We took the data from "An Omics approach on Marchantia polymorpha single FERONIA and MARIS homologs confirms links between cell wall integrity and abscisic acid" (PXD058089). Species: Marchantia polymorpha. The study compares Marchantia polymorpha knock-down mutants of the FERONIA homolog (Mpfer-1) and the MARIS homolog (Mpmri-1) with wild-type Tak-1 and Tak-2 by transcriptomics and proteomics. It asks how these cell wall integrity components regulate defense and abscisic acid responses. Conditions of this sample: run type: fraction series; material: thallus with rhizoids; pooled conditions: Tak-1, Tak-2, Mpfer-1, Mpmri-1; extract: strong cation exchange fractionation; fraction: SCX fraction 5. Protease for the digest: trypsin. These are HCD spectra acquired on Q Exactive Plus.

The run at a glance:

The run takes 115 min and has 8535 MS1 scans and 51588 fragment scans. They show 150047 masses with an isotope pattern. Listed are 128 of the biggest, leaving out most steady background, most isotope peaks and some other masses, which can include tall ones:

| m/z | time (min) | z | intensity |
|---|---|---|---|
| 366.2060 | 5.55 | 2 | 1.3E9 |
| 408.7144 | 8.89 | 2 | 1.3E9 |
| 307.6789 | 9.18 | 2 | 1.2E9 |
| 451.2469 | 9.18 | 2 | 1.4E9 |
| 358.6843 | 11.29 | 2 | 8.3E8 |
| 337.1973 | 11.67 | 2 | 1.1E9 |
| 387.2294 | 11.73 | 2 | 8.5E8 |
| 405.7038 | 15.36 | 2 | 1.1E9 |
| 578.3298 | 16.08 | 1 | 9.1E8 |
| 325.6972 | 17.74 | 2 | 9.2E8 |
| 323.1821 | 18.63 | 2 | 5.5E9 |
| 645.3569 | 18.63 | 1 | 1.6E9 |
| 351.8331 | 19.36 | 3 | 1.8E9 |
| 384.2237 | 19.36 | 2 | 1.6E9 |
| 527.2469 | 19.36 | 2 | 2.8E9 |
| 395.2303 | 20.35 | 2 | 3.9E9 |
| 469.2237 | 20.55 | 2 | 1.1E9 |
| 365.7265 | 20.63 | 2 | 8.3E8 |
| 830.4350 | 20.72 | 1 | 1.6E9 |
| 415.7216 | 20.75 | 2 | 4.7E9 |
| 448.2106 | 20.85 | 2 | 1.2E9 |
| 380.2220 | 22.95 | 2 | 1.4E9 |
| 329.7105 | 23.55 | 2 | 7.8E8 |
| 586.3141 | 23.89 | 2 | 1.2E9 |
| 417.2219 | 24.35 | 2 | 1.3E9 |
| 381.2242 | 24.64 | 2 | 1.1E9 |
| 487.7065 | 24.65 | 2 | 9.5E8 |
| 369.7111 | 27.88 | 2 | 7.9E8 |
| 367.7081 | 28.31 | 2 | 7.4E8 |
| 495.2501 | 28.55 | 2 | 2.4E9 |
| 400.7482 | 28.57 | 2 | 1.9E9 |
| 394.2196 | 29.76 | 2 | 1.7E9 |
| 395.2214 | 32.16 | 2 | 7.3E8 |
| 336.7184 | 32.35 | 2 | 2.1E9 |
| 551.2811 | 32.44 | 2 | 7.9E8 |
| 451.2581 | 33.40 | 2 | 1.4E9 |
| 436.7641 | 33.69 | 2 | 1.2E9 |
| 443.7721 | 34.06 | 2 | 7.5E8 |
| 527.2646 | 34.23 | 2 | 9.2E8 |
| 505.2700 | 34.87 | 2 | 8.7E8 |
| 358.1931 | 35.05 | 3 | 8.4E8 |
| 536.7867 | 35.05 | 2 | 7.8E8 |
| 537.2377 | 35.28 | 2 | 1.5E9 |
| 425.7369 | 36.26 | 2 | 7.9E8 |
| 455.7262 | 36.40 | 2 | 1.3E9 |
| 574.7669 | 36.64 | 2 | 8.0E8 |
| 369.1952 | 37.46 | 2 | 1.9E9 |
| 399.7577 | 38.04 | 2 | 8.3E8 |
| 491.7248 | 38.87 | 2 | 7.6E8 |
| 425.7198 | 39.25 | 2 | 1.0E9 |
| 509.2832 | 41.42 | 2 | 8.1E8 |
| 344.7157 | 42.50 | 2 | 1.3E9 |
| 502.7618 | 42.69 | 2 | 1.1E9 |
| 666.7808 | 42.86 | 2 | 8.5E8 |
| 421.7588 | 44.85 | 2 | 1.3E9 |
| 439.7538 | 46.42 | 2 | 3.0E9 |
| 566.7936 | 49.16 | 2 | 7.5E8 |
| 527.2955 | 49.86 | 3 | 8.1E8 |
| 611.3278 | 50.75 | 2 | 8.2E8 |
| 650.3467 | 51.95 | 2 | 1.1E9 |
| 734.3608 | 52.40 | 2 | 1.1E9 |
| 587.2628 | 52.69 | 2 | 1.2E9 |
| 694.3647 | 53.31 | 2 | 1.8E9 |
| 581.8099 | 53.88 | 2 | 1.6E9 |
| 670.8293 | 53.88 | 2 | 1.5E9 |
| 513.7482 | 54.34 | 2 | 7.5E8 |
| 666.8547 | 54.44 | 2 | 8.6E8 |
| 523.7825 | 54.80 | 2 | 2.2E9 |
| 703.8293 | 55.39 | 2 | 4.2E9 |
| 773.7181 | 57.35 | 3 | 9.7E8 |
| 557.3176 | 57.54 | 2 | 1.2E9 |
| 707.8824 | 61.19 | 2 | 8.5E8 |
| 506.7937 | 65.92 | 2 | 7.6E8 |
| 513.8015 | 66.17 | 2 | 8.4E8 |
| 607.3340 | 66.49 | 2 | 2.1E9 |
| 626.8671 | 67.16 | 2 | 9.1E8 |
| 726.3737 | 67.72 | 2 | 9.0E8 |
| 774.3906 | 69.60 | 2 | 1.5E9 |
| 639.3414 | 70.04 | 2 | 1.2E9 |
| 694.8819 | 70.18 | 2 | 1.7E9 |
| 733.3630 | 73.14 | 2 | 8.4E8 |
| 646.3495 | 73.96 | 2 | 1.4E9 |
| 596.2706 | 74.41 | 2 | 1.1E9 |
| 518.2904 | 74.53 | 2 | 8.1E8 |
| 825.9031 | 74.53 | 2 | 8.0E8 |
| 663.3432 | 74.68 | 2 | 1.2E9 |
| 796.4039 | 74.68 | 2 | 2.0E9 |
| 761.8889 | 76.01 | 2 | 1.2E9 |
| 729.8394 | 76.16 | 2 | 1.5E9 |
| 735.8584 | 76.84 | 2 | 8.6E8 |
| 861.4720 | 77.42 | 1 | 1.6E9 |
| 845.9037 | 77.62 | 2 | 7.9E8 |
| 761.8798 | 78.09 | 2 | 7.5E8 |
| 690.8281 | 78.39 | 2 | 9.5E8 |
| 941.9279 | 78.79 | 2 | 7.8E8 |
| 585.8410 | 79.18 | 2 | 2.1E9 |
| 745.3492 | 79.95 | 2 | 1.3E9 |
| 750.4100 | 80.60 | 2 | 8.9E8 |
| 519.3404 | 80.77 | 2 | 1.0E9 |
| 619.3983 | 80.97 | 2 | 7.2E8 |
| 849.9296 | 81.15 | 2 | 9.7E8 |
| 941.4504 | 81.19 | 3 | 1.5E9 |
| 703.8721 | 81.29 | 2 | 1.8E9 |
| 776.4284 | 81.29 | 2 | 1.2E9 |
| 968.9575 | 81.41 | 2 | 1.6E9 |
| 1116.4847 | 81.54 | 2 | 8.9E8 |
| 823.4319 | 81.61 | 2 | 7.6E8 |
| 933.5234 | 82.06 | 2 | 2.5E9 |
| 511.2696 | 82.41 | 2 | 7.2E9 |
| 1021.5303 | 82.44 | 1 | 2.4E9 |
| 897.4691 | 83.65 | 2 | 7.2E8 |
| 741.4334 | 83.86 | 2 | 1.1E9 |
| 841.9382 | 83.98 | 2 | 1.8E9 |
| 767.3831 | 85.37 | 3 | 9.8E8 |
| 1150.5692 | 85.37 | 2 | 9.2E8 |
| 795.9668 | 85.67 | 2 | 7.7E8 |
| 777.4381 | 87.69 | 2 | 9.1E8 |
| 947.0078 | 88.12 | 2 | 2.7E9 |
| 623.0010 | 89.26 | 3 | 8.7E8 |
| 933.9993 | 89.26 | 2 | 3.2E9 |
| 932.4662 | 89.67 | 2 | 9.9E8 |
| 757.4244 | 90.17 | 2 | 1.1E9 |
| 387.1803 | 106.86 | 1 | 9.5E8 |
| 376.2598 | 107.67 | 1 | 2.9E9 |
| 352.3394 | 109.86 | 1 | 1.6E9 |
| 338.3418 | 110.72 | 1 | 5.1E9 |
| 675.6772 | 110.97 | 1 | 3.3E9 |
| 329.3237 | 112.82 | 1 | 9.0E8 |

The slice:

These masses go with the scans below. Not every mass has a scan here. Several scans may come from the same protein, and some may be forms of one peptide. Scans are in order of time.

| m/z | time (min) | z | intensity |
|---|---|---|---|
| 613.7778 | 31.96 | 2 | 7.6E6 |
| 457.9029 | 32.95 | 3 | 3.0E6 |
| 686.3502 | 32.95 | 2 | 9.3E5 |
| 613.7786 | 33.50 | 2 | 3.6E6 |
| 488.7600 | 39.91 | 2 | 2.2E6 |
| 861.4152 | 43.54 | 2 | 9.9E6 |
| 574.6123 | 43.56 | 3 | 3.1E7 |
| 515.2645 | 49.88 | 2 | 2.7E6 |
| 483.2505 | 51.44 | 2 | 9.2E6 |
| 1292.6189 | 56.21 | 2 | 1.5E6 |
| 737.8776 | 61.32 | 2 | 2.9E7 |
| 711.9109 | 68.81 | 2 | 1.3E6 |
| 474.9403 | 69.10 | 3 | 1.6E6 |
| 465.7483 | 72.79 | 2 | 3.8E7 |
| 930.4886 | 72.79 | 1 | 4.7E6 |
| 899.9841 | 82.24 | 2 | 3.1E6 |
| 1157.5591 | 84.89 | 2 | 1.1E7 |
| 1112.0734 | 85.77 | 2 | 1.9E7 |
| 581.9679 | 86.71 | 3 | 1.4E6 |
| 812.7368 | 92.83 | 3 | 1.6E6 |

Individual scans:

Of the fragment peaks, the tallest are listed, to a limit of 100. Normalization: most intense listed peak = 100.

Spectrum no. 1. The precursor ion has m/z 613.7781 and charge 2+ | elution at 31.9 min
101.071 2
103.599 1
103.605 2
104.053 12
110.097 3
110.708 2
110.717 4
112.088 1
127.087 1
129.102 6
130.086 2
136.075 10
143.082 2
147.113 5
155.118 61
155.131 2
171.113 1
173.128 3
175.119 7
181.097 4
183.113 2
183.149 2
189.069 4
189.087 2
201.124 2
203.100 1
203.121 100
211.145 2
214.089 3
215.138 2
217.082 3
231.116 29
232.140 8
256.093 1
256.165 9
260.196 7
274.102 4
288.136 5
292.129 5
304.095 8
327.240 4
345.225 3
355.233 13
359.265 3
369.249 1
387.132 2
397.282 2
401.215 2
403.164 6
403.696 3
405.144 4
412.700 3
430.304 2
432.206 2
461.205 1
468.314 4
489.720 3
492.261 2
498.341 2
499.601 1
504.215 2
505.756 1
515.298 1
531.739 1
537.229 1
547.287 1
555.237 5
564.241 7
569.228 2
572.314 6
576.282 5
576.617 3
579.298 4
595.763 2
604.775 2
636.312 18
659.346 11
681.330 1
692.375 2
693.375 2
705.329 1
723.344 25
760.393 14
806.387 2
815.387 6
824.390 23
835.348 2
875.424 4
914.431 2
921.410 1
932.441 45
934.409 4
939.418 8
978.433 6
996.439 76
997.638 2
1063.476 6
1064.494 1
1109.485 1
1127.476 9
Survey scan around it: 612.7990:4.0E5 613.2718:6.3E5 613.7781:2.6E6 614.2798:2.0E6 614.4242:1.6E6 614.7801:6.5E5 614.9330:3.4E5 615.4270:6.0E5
Interpreted peaks: imm M = 104.053, imm R-NH3 = 112.088, int LG = 171.113, y1 = 175.119, int MG = 189.069, int TS = 189.087, a2 = 203.121, int DT = 217.082, b2 = 231.116, y2 = 232.140, int GDT-H2O = 256.093, int GDT = 274.102, b3 = 288.136, int MGD = 304.095, y3 = 345.225, b4 = 403.164, y8-H2O²⁺ = 403.696, int MGDT = 405.144, y8²⁺ = 412.700, y9-H2O²⁺ = 461.205, y10-H2O²⁺ = 489.720, y4 = 492.261, b5 = 504.215, y11-H2O²⁺ = 555.237, y11²⁺ = 564.241, y6-CH4SO = 572.314, precursor-H2O²⁺ = 604.775, y6 = 636.312, y7-CH4SO = 659.346, y7-H2O = 705.329, y7 = 723.344, y8-CH4SO = 760.393, y8-H2O = 806.387, y8 = 824.390, y9-CH4SO = 875.424, y9-H2O = 921.410, y10-CH4SO = 932.441, y9 = 939.418, y10-H2O = 978.433, y10 = 996.439, y11-CH4SO = 1063.476, y11 = 1127.476
Top candidate: VMGDTSGSM[+15.9949]LGR
How sure: very high, 99%
Lower-ranked matches: nothing close
From: Clp R domain-containing protein (AXG93_2528s1600, A0A176WPN8)

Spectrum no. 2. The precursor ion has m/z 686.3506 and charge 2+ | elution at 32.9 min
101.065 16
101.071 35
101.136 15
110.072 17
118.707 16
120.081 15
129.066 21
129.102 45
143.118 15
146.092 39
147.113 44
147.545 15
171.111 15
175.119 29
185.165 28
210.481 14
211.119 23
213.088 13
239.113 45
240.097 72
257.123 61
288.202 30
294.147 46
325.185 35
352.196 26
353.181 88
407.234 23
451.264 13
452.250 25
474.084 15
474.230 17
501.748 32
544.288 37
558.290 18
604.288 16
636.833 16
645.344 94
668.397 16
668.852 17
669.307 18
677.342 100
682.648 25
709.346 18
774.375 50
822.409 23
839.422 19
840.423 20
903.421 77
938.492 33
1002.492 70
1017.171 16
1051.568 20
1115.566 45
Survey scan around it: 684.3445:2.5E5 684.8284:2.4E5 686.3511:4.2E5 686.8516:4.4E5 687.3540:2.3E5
Interpreted peaks: a1 = 101.071, imm H = 110.072, y1-H2O = 129.102, y1 = 147.113, b2-H2O = 239.113, b2-NH3 = 240.097, b2 = 257.123, y2 = 294.147, b3-H2O = 352.196, b3-NH3 = 353.181, y3 = 407.234, b4-H2O = 451.264, b4-NH3 = 452.250, b8-H2O²⁺ = 474.230, y8²⁺ = 501.748, y4 = 544.288, y9²⁺ = 558.290, b10-H2O²⁺ = 604.288, precursor-H2O²⁺ = 677.342, y6 = 774.375, y7-CH4SO = 839.422, y7-CH4SO M+1 = 840.423, y7 = 903.421, y8-CH4SO = 938.492, y8 = 1002.492, y9-CH4SO = 1051.568, y9 = 1115.566
Top candidate: QQIVETEHLM[+15.9949]K
How sure: very high, 99%
Lower-ranked matches: nothing close
From: Clp R domain-containing protein (AXG93_2528s1600, A0A176WPN8)

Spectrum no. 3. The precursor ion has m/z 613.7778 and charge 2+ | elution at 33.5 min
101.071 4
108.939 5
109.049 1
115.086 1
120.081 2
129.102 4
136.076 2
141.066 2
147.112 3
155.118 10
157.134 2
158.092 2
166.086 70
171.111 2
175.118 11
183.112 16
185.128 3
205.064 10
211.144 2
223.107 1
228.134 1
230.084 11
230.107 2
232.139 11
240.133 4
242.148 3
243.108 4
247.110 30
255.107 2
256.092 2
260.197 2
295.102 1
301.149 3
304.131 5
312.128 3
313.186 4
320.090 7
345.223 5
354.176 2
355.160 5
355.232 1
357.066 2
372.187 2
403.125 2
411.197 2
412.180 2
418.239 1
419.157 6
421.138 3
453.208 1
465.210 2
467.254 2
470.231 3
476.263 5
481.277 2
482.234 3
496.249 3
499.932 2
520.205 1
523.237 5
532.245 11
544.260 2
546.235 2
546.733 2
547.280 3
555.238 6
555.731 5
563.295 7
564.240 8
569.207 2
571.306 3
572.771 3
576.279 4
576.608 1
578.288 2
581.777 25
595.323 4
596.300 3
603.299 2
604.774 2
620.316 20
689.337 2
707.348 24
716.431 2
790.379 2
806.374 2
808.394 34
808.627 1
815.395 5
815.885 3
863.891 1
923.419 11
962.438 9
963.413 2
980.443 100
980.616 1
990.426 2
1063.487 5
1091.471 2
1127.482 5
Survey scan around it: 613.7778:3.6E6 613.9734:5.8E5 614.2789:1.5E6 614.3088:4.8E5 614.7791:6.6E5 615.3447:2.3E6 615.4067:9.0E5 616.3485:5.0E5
The same precursor as scan 1, but 2 min later. A modification may sit on another residue here, which would move the fragments between the two sites. Shared peaks include scan 1's y1, y2, y3, y11 and y11²⁺.
Interpreted peaks: y1-NH3 = 158.092, int LG = 171.111, y1 = 175.118, b2-CH4SO = 183.112, int M[+15.9949]G = 205.064, y2 = 232.139, b3-CH4SO = 240.133, b2 = 247.110, b3 = 304.131, int M[+15.9949]GD = 320.090, y3 = 345.223, y7²⁺ = 354.176, b4-CH4SO = 355.160, b4 = 419.157, int M[+15.9949]GDT = 421.138, y9-H2O²⁺ = 453.208, y4 = 476.263, b5 = 520.205, y11-CH4SO²⁺ = 532.245, y11-H2O²⁺ = 555.238, y11-NH3²⁺ = 555.731, y5 = 563.295, y11²⁺ = 564.240, precursor-CH4SO²⁺ = 581.777, precursor-H2O²⁺ = 604.774, y6 = 620.316, y7-H2O = 689.337, y7 = 707.348, y8-H2O = 790.379, y8 = 808.394, y9 = 923.419, y10-H2O = 962.438, y10-NH3 = 963.413, y10 = 980.443, y11 = 1127.482
Top candidate: VM[+15.9949]GDTSGSMLGR
How sure: very high, 99%
Lower-ranked matches: nothing close
From: Clp R domain-containing protein (AXG93_2528s1600, A0A176WPN8)

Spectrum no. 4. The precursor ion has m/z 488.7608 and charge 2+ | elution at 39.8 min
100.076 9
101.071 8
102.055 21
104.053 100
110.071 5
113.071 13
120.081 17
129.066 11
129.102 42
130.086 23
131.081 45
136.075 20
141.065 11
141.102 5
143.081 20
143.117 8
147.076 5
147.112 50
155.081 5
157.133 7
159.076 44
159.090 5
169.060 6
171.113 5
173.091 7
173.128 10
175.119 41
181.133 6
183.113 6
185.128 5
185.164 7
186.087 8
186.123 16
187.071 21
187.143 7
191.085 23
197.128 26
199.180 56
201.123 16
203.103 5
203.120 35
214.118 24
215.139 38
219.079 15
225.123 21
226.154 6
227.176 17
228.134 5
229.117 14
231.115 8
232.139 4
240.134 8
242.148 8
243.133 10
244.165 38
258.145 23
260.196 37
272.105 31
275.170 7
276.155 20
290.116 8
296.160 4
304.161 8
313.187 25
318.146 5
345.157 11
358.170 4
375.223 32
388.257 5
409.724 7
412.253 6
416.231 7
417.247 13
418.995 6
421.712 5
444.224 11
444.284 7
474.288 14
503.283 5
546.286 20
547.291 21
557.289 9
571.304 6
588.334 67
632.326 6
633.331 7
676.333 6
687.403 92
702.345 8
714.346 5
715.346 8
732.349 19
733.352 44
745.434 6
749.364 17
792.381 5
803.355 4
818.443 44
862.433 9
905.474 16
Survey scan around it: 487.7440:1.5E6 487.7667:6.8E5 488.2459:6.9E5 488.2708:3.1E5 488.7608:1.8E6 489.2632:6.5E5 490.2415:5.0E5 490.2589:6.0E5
Interpreted peaks: imm E = 102.055, imm M = 104.053, y1-H2O = 129.102, y1-NH3 = 130.086, a2 = 131.081, b2-H2O = 141.065, y1 = 147.112, b2 = 159.076, y2-H2O = 258.145, b3-H2O = 272.105, y2 = 276.155, b3 = 290.116, int VNV = 313.187, int SMV = 318.146, int MVN = 345.157, y3 = 375.223, y7²⁺ = 409.724, int VNVV = 412.253, int MVNV = 444.224, y4 = 474.288, y5-NH3 = 571.304, y5 = 588.334, y6 = 687.403, y7 = 818.443, y8 = 905.474
Top candidate: ASMVNVVEK
How sure: very high, 99%
Lower-ranked matches: nothing close
From: cyclic pyranopterin monophosphate synthase (AXG93_333s1170, A0A176VUH1)

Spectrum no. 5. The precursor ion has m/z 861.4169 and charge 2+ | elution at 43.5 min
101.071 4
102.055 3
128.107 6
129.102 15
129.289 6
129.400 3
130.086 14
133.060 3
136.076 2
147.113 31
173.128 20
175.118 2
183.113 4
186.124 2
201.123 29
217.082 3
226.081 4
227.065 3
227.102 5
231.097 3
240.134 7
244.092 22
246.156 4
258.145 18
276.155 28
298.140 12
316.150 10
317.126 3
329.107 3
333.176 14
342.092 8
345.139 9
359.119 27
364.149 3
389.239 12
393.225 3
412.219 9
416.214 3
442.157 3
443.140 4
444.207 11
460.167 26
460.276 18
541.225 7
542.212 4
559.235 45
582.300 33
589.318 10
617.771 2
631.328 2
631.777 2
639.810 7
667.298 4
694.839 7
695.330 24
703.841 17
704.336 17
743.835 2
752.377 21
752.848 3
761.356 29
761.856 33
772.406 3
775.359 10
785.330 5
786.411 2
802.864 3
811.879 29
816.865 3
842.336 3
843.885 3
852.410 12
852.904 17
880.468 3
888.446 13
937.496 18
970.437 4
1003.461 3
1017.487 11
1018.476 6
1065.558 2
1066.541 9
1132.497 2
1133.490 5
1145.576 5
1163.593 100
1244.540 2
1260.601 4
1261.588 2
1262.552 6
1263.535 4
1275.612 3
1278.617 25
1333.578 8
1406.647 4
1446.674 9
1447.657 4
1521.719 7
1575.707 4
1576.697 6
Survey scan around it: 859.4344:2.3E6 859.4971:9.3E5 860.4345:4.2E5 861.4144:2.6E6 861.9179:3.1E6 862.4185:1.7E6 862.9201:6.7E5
Interpreted peaks: imm Q = 101.071, imm E = 102.055, y1-H2O = 129.102, y1-NH3 = 130.086, imm Y = 136.076, y1 = 147.113, a2 = 173.128, b2-H2O = 183.113, int GK = 186.124, b2 = 201.123, int TD = 217.082, int PE = 227.102, int DQ = 244.092, y2-H2O = 258.145, y2 = 276.155, b3-H2O = 298.140, b3 = 316.150, int TDQ = 345.139, int DQD = 359.119, int YEA = 364.149, y3 = 389.239, int PEGK = 412.219, a4 = 416.214, b4 = 444.207, int TDQD = 460.167, y4 = 460.276, b5-H2O = 541.225, b5-NH3 = 542.212, b5 = 559.235, y10²⁺ = 582.300, y5 = 589.318, b11²⁺ = 631.777, y11²⁺ = 639.810, b12²⁺ = 667.298, y12-H2O²⁺ = 694.839, y12-NH3²⁺ = 695.330, y12²⁺ = 703.841, y6 = 752.377, y13-NH3²⁺ = 752.848, y13²⁺ = 761.356, y13²⁺ M+1 = 761.856, b7 = 785.330, y14²⁺ = 811.879, precursor-H2O²⁺ = 852.410, precursor-NH3²⁺ = 852.904, y7 = 880.468, y8 = 937.496, b9 = 970.437, y9 = 1066.541, y10-H2O = 1145.576, y10 = 1163.593, b11-H2O = 1244.540, y11-H2O = 1260.601, y11-NH3 = 1261.588, b11 = 1262.552, y11 = 1278.617, b12 = 1333.578, b13 = 1446.674, b14 = 1575.707, b14 M+1 = 1576.697
Top candidate: VTDQDPEGKYEALEK
How sure: very high, 99%
Lower-ranked matches: nothing close
From: Clp R domain-containing protein (AXG93_2528s1600, A0A176WPN8)

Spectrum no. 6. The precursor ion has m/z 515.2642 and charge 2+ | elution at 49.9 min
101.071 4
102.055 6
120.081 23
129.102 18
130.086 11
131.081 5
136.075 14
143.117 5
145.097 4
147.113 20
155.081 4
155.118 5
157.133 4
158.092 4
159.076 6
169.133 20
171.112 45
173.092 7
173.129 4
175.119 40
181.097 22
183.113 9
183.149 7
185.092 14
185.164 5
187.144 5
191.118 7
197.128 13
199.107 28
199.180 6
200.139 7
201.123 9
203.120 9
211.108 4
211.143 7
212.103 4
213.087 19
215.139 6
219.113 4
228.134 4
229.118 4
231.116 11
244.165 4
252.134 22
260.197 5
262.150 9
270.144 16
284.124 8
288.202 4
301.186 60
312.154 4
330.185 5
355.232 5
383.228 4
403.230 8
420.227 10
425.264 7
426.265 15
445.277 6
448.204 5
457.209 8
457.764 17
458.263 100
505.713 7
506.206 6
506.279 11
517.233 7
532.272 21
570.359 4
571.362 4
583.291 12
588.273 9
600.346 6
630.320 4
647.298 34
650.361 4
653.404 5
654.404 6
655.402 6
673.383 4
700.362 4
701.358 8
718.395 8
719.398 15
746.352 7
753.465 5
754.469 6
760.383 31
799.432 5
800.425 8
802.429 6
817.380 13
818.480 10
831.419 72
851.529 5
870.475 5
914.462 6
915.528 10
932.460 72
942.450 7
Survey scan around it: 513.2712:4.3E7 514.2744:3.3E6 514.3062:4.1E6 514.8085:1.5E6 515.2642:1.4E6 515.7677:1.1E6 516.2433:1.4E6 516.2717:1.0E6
Interpreted peaks: imm E = 102.055, y1-NH3 = 158.092, a2 = 171.112, y1 = 175.119, b2-H2O = 181.097, b2 = 199.107, b3-H2O = 252.134, b3 = 270.144, a4 = 355.232, b4 = 383.228, y3 = 403.230, y4 = 532.272, y5 = 647.298, y6 = 760.383, y7 = 831.419, y8-H2O = 914.462, y8 = 932.460
Top candidate: PTALDEIDR
How sure: very high, 99%
Lower-ranked matches: nothing close
From: Clp R domain-containing protein (AXG93_2528s1600, A0A176WPN8)

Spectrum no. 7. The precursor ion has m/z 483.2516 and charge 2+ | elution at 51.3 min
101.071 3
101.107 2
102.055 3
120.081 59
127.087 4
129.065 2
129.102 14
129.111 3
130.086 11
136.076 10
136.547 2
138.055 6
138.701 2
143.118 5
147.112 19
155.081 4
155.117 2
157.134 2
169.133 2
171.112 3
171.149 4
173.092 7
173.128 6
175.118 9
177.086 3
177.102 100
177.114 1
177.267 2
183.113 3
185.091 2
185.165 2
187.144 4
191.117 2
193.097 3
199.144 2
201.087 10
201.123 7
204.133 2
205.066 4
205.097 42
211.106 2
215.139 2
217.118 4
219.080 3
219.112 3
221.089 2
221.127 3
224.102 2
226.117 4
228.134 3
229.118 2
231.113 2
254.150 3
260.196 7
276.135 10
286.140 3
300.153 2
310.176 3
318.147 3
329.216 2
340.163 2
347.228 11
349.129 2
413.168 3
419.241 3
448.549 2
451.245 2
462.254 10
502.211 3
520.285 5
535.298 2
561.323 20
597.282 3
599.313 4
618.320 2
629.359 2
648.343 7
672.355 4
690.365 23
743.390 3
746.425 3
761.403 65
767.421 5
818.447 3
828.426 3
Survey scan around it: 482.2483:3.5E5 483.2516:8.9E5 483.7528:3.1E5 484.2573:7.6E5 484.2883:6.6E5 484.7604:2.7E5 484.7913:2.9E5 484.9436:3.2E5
Interpreted peaks: imm K = 101.107, imm E = 102.055, imm F = 120.081, y1-H2O = 129.102, y1-NH3 = 130.086, y1 = 147.112, int AE-CO = 173.092, int SI-CO = 173.128, a2 = 177.102, int SI-H2O = 183.113, int FA-CO = 191.117, int AE = 201.087, int SI = 201.123, b2 = 205.097, int EV-H2O = 211.106, int FA = 219.112, int EV = 229.118, y2 = 260.196, b3 = 276.135, int AEV = 300.153, y3-H2O = 329.216, y3 = 347.228, y4 = 462.254, y5 = 561.323, y6-H2O = 672.355, y6 = 690.365, y7-H2O = 743.390, y7 = 761.403
Top candidate: GFAEVDSIK
How sure: very high, 99%
Lower-ranked matches: nothing close
From: Peroxidase (AXG93_4510s1290, A0A176WFE1)

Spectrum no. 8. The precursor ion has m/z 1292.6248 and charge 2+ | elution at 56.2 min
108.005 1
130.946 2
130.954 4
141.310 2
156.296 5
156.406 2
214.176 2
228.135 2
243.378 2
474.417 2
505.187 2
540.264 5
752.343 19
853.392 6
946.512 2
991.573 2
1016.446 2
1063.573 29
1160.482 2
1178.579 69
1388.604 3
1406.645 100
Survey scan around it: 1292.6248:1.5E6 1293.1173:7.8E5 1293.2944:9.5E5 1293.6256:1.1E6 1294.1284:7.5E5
Interpreted peaks: -
Top candidate: unassigned

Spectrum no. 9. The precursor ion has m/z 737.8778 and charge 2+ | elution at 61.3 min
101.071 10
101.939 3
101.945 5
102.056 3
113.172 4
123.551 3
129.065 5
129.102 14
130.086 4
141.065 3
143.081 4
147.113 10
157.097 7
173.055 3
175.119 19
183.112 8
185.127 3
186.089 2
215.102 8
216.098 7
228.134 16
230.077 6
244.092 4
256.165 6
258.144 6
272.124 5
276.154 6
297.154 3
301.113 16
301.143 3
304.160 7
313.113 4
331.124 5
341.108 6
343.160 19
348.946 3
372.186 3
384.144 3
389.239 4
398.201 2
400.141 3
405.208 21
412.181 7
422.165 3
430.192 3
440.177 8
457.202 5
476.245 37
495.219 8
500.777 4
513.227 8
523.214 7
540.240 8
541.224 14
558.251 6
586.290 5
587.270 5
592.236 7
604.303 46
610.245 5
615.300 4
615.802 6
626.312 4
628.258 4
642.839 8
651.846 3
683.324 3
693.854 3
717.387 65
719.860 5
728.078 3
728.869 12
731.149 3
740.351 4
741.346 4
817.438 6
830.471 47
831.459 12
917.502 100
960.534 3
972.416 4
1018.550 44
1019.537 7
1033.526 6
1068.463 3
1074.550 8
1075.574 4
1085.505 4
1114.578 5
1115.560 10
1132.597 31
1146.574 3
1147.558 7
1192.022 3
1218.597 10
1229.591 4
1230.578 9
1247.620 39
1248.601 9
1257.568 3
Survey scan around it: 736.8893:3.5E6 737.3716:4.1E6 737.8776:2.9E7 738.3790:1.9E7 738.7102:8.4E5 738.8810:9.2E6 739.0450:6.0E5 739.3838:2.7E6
Interpreted peaks: a2 = 101.071, imm E = 102.056, b2 = 129.065, int GV-CO = 129.102, int GV = 157.097, y1 = 175.119, int VD = 215.102, int NT = 216.098, b3 = 228.134, int DN = 230.077, int GVD = 272.124, y2 = 304.160, int DNT-H2O = 313.113, int DNT = 331.124, b4 = 343.160, y3 = 405.208, int VDNT = 430.192, b5-NH3 = 440.177, b5 = 457.202, y4 = 476.245, y9-H2O²⁺ = 500.777, b6-H2O = 540.240, b6-NH3 = 541.224, b6 = 558.251, y5-H2O = 586.290, y5 = 604.303, y11-NH3²⁺ = 615.802, b7-NH3 = 628.258, y6 = 717.387, precursor-H2O²⁺ = 728.869, b8-H2O = 740.351, b8-NH3 = 741.346, y7 = 830.471, y8 = 917.502, y9 = 1018.550, y10-H2O = 1114.578, y10-NH3 = 1115.560, y10 = 1132.597, y11 = 1247.620
Top candidate: AGVDNTSLLQATER
How sure: very high, 99%
Lower-ranked matches: nothing close
From: Clp R domain-containing protein (AXG93_2528s1600, A0A176WPN8)

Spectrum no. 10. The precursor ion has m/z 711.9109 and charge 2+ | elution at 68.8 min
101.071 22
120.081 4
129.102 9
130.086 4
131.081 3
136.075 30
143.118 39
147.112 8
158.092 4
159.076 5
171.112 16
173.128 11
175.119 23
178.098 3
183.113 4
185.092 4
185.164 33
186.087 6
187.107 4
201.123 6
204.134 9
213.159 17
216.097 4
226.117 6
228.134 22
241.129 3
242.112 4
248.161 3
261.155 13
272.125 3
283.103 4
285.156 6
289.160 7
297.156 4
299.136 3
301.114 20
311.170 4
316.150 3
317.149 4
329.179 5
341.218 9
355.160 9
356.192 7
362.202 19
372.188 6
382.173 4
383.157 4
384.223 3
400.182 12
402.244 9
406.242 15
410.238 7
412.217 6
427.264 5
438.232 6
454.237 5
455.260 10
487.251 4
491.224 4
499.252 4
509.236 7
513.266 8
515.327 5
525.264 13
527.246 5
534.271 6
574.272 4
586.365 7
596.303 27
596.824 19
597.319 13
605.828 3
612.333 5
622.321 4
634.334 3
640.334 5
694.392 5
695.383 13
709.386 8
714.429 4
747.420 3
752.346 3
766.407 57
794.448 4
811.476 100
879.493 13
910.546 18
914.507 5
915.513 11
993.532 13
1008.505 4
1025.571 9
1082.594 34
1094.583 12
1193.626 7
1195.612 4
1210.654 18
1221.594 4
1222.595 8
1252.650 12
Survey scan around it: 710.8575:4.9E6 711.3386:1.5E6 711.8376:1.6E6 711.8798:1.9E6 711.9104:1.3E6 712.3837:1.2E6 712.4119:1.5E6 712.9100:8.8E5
Interpreted peaks: imm Q = 101.071, y1-NH3 = 158.092, y1 = 175.119, a2 = 185.164, b2 = 213.159, int GDV = 272.125, int VQG = 285.156, y2 = 289.160, int PQA = 297.156, int QGD = 301.114, b3 = 341.218, int VQGD = 400.182, y3 = 402.244, y7²⁺ = 406.242, int PQAL = 410.238, b5 = 513.266, y4 = 515.327, y5 = 586.365, y11-H2O²⁺ = 596.824, y11-NH3²⁺ = 597.319, y11²⁺ = 605.828, b6 = 612.333, b7 = 709.386, y6 = 714.429, y7-NH3 = 794.448, y7 = 811.476, y8 = 910.546, y9 = 1025.571, y10 = 1082.594, y11-NH3 = 1193.626, y11 = 1210.654
Top candidate: IVQGDVPQALINR
How sure: high, 90%
Lower-ranked matches: nothing close
From: Clp R domain-containing protein (AXG93_2528s1600, A0A176WPN8)

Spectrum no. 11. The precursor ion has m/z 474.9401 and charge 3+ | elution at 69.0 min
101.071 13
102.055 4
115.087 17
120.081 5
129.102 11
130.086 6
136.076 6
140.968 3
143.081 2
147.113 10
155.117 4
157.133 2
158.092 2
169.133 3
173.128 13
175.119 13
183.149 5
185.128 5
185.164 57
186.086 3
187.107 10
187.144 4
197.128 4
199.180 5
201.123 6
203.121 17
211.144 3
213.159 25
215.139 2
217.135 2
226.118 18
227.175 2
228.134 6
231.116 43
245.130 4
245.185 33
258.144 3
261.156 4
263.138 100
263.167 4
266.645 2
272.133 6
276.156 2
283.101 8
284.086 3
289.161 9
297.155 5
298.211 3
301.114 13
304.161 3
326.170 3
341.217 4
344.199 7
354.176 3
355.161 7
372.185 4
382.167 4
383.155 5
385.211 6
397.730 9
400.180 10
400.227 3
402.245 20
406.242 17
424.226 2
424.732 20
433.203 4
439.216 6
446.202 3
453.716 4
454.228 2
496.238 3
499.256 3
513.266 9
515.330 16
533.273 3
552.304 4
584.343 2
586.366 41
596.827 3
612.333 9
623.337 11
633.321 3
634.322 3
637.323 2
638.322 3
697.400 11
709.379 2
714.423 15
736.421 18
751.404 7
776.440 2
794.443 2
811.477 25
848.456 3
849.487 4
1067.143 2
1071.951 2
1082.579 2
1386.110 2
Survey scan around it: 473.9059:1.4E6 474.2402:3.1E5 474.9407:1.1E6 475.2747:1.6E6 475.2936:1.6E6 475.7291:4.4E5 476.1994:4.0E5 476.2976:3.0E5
Same neutral mass as scan 10, in a different charge state and at about the same time. The peaks in common include that scan's y1, y2, y3, y4, y5, y6, y7 and y7²⁺.
Interpreted peaks: imm Q = 101.071, y1-NH3 = 158.092, y1 = 175.119, a2 = 185.164, b2 = 213.159, y2-NH3 = 272.133, y2 = 289.161, int PQA = 297.155, int ALI = 298.211, int QGD = 301.114, b3 = 341.217, y7-NH3²⁺ = 397.730, int VQGD = 400.180, y3 = 402.245, y7²⁺ = 406.242, b5-NH3 = 496.238, b5 = 513.266, y4 = 515.330, a6 = 584.343, y5 = 586.366, y11-H2O²⁺ = 596.827, b6 = 612.333, y6-NH3 = 697.400, b7 = 709.379, y6 = 714.423, y7-NH3 = 794.443, y7 = 811.477
Top candidate: IVQGDVPQALINR
How sure: very high, 99%
Lower-ranked matches: nothing close
From: Clp R domain-containing protein (AXG93_2528s1600, A0A176WPN8)

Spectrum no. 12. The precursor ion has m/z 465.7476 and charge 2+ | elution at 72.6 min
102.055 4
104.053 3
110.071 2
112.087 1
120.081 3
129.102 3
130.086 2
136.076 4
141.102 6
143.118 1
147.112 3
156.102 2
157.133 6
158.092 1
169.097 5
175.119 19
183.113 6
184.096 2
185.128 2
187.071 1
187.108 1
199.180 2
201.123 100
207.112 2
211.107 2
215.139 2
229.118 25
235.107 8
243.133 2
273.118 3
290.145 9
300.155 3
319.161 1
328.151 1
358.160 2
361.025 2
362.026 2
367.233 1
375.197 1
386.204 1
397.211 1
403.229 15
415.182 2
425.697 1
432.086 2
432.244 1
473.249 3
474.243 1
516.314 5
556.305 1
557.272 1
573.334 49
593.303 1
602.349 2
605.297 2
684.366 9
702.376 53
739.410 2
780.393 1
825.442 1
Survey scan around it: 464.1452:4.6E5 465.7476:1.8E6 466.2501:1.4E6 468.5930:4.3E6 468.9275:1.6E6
Interpreted peaks: imm E = 102.055, imm R-NH3 = 112.087, y1-NH3 = 158.092, y1 = 175.119, int EG = 187.071, a2 = 201.123, b2-H2O = 211.107, int LE-CO = 215.139, b2 = 229.118, int LE = 243.133, y2-NH3 = 273.118, y2 = 290.145, int LEG = 300.155, b3 = 358.160, y3-NH3 = 386.204, y3 = 403.229, b4 = 415.182, y4 = 516.314, y5-NH3 = 556.305, y5 = 573.334, y6-H2O = 684.366, y6 = 702.376
Top candidate: DLEGLIDR
How sure: very high, 99%
Lower-ranked matches: nothing close
From: Clp R domain-containing protein (AXG93_2528s1600, A0A176WPN8)

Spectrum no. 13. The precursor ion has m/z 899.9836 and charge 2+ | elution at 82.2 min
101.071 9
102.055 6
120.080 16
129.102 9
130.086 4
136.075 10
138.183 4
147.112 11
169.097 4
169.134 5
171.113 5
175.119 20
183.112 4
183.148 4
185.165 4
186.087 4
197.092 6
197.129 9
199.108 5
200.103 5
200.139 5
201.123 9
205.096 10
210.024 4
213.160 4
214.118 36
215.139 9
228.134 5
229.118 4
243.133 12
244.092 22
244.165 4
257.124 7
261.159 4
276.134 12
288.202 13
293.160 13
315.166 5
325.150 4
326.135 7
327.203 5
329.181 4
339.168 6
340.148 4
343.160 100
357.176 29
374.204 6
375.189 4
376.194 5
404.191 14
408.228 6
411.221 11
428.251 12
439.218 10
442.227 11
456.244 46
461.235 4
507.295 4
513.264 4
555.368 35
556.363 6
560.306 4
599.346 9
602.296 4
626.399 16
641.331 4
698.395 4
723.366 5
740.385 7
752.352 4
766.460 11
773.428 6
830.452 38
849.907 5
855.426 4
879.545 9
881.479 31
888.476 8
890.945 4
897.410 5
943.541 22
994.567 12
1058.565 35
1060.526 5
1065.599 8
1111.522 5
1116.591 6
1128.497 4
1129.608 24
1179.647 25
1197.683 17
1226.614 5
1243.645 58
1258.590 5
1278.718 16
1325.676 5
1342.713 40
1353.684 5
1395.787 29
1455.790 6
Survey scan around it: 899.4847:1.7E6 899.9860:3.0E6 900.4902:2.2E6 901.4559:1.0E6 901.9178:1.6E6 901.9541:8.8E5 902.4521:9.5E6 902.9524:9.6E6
Interpreted peaks: imm E = 102.055, int AP = 169.097, int LG = 171.113, y1 = 175.119, int IV-CO = 185.165, int NA = 186.087, b2-NH3 = 197.092, int DL-CO = 201.123, int IV = 213.160, b2 = 214.118, int EI-CO = 215.139, int DL = 229.118, int EI = 243.133, int NE = 244.092, y2 = 288.202, a3 = 315.166, b3-H2O = 325.150, b3-NH3 = 326.135, int IVN = 327.203, int NEI-H2O = 339.168, b3 = 343.160, int NEI = 357.176, a4 = 428.251, b4-NH3 = 439.218, b4 = 456.244, y5 = 555.368, y6 = 626.399, b7-NH3 = 723.366, b7 = 740.385, y8-CH4SO = 766.460, y7 = 773.428, y8 = 830.452, b8 = 855.426, y9-CH4SO = 879.545, y9 = 943.541, y10-CH4SO = 994.567, y10 = 1058.565, y11-CH4SO = 1065.599, y11 = 1129.608, y12-CH4SO = 1179.647, y12-NH3 = 1226.614, y12 = 1243.645, y13-CH4SO = 1278.718, y13-NH3 = 1325.676, y13 = 1342.713, y14 = 1455.790
Top candidate: VNEIVNADLGM[+15.9949]APGLLR via the M+1 peak
How sure: very high, 99%
Lower-ranked matches: nothing close
From: Peroxidase (AXG93_4510s1290, A0A176WFE1)

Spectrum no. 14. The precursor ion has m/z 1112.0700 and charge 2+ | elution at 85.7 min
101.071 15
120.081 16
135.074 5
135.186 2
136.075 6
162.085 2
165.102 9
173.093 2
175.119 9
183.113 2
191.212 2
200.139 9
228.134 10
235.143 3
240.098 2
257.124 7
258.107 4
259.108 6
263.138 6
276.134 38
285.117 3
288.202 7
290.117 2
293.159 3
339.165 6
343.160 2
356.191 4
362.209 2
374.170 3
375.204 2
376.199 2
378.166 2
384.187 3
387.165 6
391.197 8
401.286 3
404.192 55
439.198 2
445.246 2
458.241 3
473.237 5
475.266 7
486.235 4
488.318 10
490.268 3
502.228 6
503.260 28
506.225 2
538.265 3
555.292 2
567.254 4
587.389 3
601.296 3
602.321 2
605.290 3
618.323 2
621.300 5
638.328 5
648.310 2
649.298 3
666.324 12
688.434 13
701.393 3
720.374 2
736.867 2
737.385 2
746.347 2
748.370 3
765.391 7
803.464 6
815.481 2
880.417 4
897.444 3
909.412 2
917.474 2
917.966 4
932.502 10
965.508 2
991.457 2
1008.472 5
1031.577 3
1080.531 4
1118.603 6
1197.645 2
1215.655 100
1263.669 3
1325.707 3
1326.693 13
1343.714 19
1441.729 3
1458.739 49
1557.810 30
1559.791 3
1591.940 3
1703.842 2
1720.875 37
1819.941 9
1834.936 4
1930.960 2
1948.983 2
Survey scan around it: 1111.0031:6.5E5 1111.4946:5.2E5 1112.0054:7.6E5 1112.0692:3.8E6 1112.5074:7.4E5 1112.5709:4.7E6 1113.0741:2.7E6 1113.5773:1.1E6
Interpreted peaks: imm Q = 101.071, imm F = 120.081, imm Y = 136.075, y1 = 175.119, int QV-CO = 200.139, int QV = 228.134, int VY-CO = 235.143, int QQ = 257.124, b2-NH3 = 259.108, int VY = 263.138, b2 = 276.134, y2 = 288.202, int VDQ = 343.160, int QQV = 356.191, int VYV = 362.209, a3 = 376.199, int YVD = 378.166, b3-NH3 = 387.165, int QVY = 391.197, y3 = 401.286, b3 = 404.192, a4 = 475.266, b4-NH3 = 486.235, y4 = 488.318, int QVYV = 490.268, b4 = 503.260, int YVDQ = 506.225, y5 = 587.389, a5 = 638.328, b5-H2O = 648.310, b5-NH3 = 649.298, b5 = 666.324, y6 = 688.434, b6-NH3 = 748.370, b6 = 765.391, y7 = 803.464, b7 = 880.417, y8 = 932.502, b8-NH3 = 991.457, b8 = 1008.472, y9 = 1031.577, y10 = 1118.603, y11-H2O = 1197.645, y11 = 1215.655, y12-H2O = 1325.707, y12-NH3 = 1326.693, y12 = 1343.714, y13 = 1458.739, y14 = 1557.810, y15-NH3 = 1703.842, y15 = 1720.875, y16 = 1819.941, y17-NH3 = 1930.960
Top candidate: FQQVYVDQPSVEDTVSILR
How sure: very high, 99%
Lower-ranked matches: nothing close
From: Clp R domain-containing protein (AXG93_2528s1600, A0A176WPN8)

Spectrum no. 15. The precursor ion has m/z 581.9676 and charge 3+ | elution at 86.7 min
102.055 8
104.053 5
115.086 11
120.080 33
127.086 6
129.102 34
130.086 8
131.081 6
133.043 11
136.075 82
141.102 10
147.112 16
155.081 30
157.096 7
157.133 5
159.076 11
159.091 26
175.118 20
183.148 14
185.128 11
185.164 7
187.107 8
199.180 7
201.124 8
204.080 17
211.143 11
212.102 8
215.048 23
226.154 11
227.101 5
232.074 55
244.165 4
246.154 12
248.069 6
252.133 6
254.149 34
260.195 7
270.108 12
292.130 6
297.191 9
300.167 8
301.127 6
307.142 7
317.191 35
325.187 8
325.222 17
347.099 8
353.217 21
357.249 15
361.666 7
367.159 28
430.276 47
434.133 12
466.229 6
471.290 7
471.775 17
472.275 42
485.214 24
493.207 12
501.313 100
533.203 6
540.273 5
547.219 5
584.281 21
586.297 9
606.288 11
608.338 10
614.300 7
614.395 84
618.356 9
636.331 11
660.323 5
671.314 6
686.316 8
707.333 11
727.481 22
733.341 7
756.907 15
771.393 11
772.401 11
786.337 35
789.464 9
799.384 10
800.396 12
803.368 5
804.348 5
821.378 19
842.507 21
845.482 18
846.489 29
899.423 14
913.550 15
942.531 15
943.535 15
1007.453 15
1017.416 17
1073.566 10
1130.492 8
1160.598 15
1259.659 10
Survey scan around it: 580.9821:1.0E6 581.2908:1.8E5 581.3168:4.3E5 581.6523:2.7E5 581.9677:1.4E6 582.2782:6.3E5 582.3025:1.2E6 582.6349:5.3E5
Interpreted peaks: imm C(cam) = 133.043, y1 = 175.118, a2 = 204.080, b2 = 232.074, y2 = 246.154, int PGV = 254.149, y3-NH3 = 300.167, a3 = 301.127, y3 = 317.191, int C[+57.0215]AD = 347.099, int PGVV = 353.217, y4 = 430.276, int SC[+57.0215]AD = 434.133, b5 = 485.214, y5 = 501.313, b6 = 584.281, y6 = 614.395, b7 = 671.314, y7 = 727.481, y15²⁺ = 756.907, y8 = 842.507, y9 = 913.550, b10 = 1017.416, y10 = 1073.566, b11 = 1130.492, y11 = 1160.598, y12 = 1259.659
Top candidate: AC[+57.0215]PGVVSC[+57.0215]ADILALAAR
How sure: very high, 99%
Lower-ranked matches: nothing close
From: Peroxidase (AXG93_4510s1290, A0A176WFE1)

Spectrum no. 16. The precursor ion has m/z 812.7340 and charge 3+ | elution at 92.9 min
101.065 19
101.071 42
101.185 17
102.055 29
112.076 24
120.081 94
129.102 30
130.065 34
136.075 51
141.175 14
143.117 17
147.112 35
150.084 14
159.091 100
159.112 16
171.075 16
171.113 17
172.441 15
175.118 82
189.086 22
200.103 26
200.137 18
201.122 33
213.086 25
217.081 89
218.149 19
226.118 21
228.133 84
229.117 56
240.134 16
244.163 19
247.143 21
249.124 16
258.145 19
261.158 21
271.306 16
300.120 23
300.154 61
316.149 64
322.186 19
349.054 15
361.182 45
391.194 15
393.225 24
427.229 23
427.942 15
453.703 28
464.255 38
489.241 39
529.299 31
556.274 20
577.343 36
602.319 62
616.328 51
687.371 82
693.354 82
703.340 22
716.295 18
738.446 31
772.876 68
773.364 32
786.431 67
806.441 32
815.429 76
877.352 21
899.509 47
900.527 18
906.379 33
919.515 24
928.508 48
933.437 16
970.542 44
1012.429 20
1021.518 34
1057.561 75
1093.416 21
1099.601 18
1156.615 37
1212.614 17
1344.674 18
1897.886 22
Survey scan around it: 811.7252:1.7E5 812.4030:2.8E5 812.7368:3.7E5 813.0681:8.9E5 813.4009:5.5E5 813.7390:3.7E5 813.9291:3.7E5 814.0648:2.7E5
Interpreted peaks: y2-NH3²⁺ = 101.065, imm Q = 101.071, imm E = 102.055, imm F = 120.081, y1-H2O = 129.102, y1 = 147.112, imm W = 159.091, y3²⁺ = 159.112, a2 = 200.137, y2-NH3 = 201.122, y2 = 218.149, b2 = 228.133, int VAS-H2O = 240.134, int VAS = 258.145, int SPD = 300.120, y6-NH3²⁺ = 300.154, b4 = 427.229, y5 = 529.299, b5 = 556.274, y6 = 616.328, y7 = 687.371, b6 = 703.340, y8 = 786.431, y9 = 899.509, b8 = 933.437, y10 = 970.542
Top candidate: INQAEFTEM[+15.9949]AWQAIVASPDVAK via the M+1 peak
How sure: low, 45%
Lower-ranked matches: INQAEFTEM[+15.9949]AWQ[+0.9840]AIVASPDVAK, very low, 35%; INQAEFTEMAW[+15.9949]QAIVASPDVAK via the M+1 peak, very low, 15%
From: Clp R domain-containing protein (AXG93_2528s1600, A0A176WPN8)

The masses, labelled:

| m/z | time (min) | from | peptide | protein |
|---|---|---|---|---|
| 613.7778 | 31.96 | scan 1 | VMGDTSGSM[+15.9949]LGR | Clp R domain-containing protein (A0A176WPN8) |
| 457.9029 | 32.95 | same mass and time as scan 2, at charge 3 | QQIVETEHLM[+15.9949]K | Clp R domain-containing protein (A0A176WPN8) |
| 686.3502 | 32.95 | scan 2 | QQIVETEHLM[+15.9949]K | Clp R domain-containing protein (A0A176WPN8) |
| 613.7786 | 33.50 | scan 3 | VM[+15.9949]GDTSGSMLGR | Clp R domain-containing protein (A0A176WPN8) |
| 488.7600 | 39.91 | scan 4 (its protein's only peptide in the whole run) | ASMVNVVEK | cyclic pyranopterin monophosphate synthase (A0A176VUH1) (rests on one peptide) |
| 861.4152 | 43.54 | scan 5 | VTDQDPEGKYEALEK | Clp R domain-containing protein (A0A176WPN8) |
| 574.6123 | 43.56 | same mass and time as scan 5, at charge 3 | VTDQDPEGKYEALEK | Clp R domain-containing protein (A0A176WPN8) |
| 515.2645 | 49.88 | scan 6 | PTALDEIDR | Clp R domain-containing protein (A0A176WPN8) |
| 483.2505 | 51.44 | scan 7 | GFAEVDSIK | Peroxidase (A0A176WFE1) |
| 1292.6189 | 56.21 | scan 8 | not assigned | - |
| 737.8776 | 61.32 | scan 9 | AGVDNTSLLQATER | Clp R domain-containing protein (A0A176WPN8) |
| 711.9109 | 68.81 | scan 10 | IVQGDVPQALINR | Clp R domain-containing protein (A0A176WPN8) |
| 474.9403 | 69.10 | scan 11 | IVQGDVPQALINR | Clp R domain-containing protein (A0A176WPN8) |
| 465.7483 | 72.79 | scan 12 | DLEGLIDR | Clp R domain-containing protein (A0A176WPN8) |
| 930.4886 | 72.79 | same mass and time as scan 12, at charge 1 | DLEGLIDR | Clp R domain-containing protein (A0A176WPN8) |
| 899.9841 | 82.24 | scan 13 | VNEIVNADLGM[+15.9949]APGLLR via the M+1 peak | Peroxidase (A0A176WFE1) |
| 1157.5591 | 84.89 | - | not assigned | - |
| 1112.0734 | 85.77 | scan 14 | FQQVYVDQPSVEDTVSILR | Clp R domain-containing protein (A0A176WPN8) |
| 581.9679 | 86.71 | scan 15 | AC[+57.0215]PGVVSC[+57.0215]ADILALAAR | Peroxidase (A0A176WFE1) |
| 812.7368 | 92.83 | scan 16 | INQAEFTEM[+15.9949]AWQAIVASPDVAK via the M+1 peak (modification uncertain) | Clp R domain-containing protein (A0A176WPN8) |

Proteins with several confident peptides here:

- Scans 1, 2, 3, 5, 6, 9, 10, 11, 12, 14 and 16: 9 peptides of Clp R domain-containing protein (AXG93_2528s1600, A0A176WPN8). These scans cover residues 107-128, 132-142, 159-172, 180-199, 255-269, 329-341, 439-457 and 515-523 of its 1006 residues.
- Scans 7, 13 and 15: 3 peptides of Peroxidase (AXG93_4510s1290, A0A176WFE1). These scans cover residues 47-63, 100-108 and 114-130 of its 330 residues.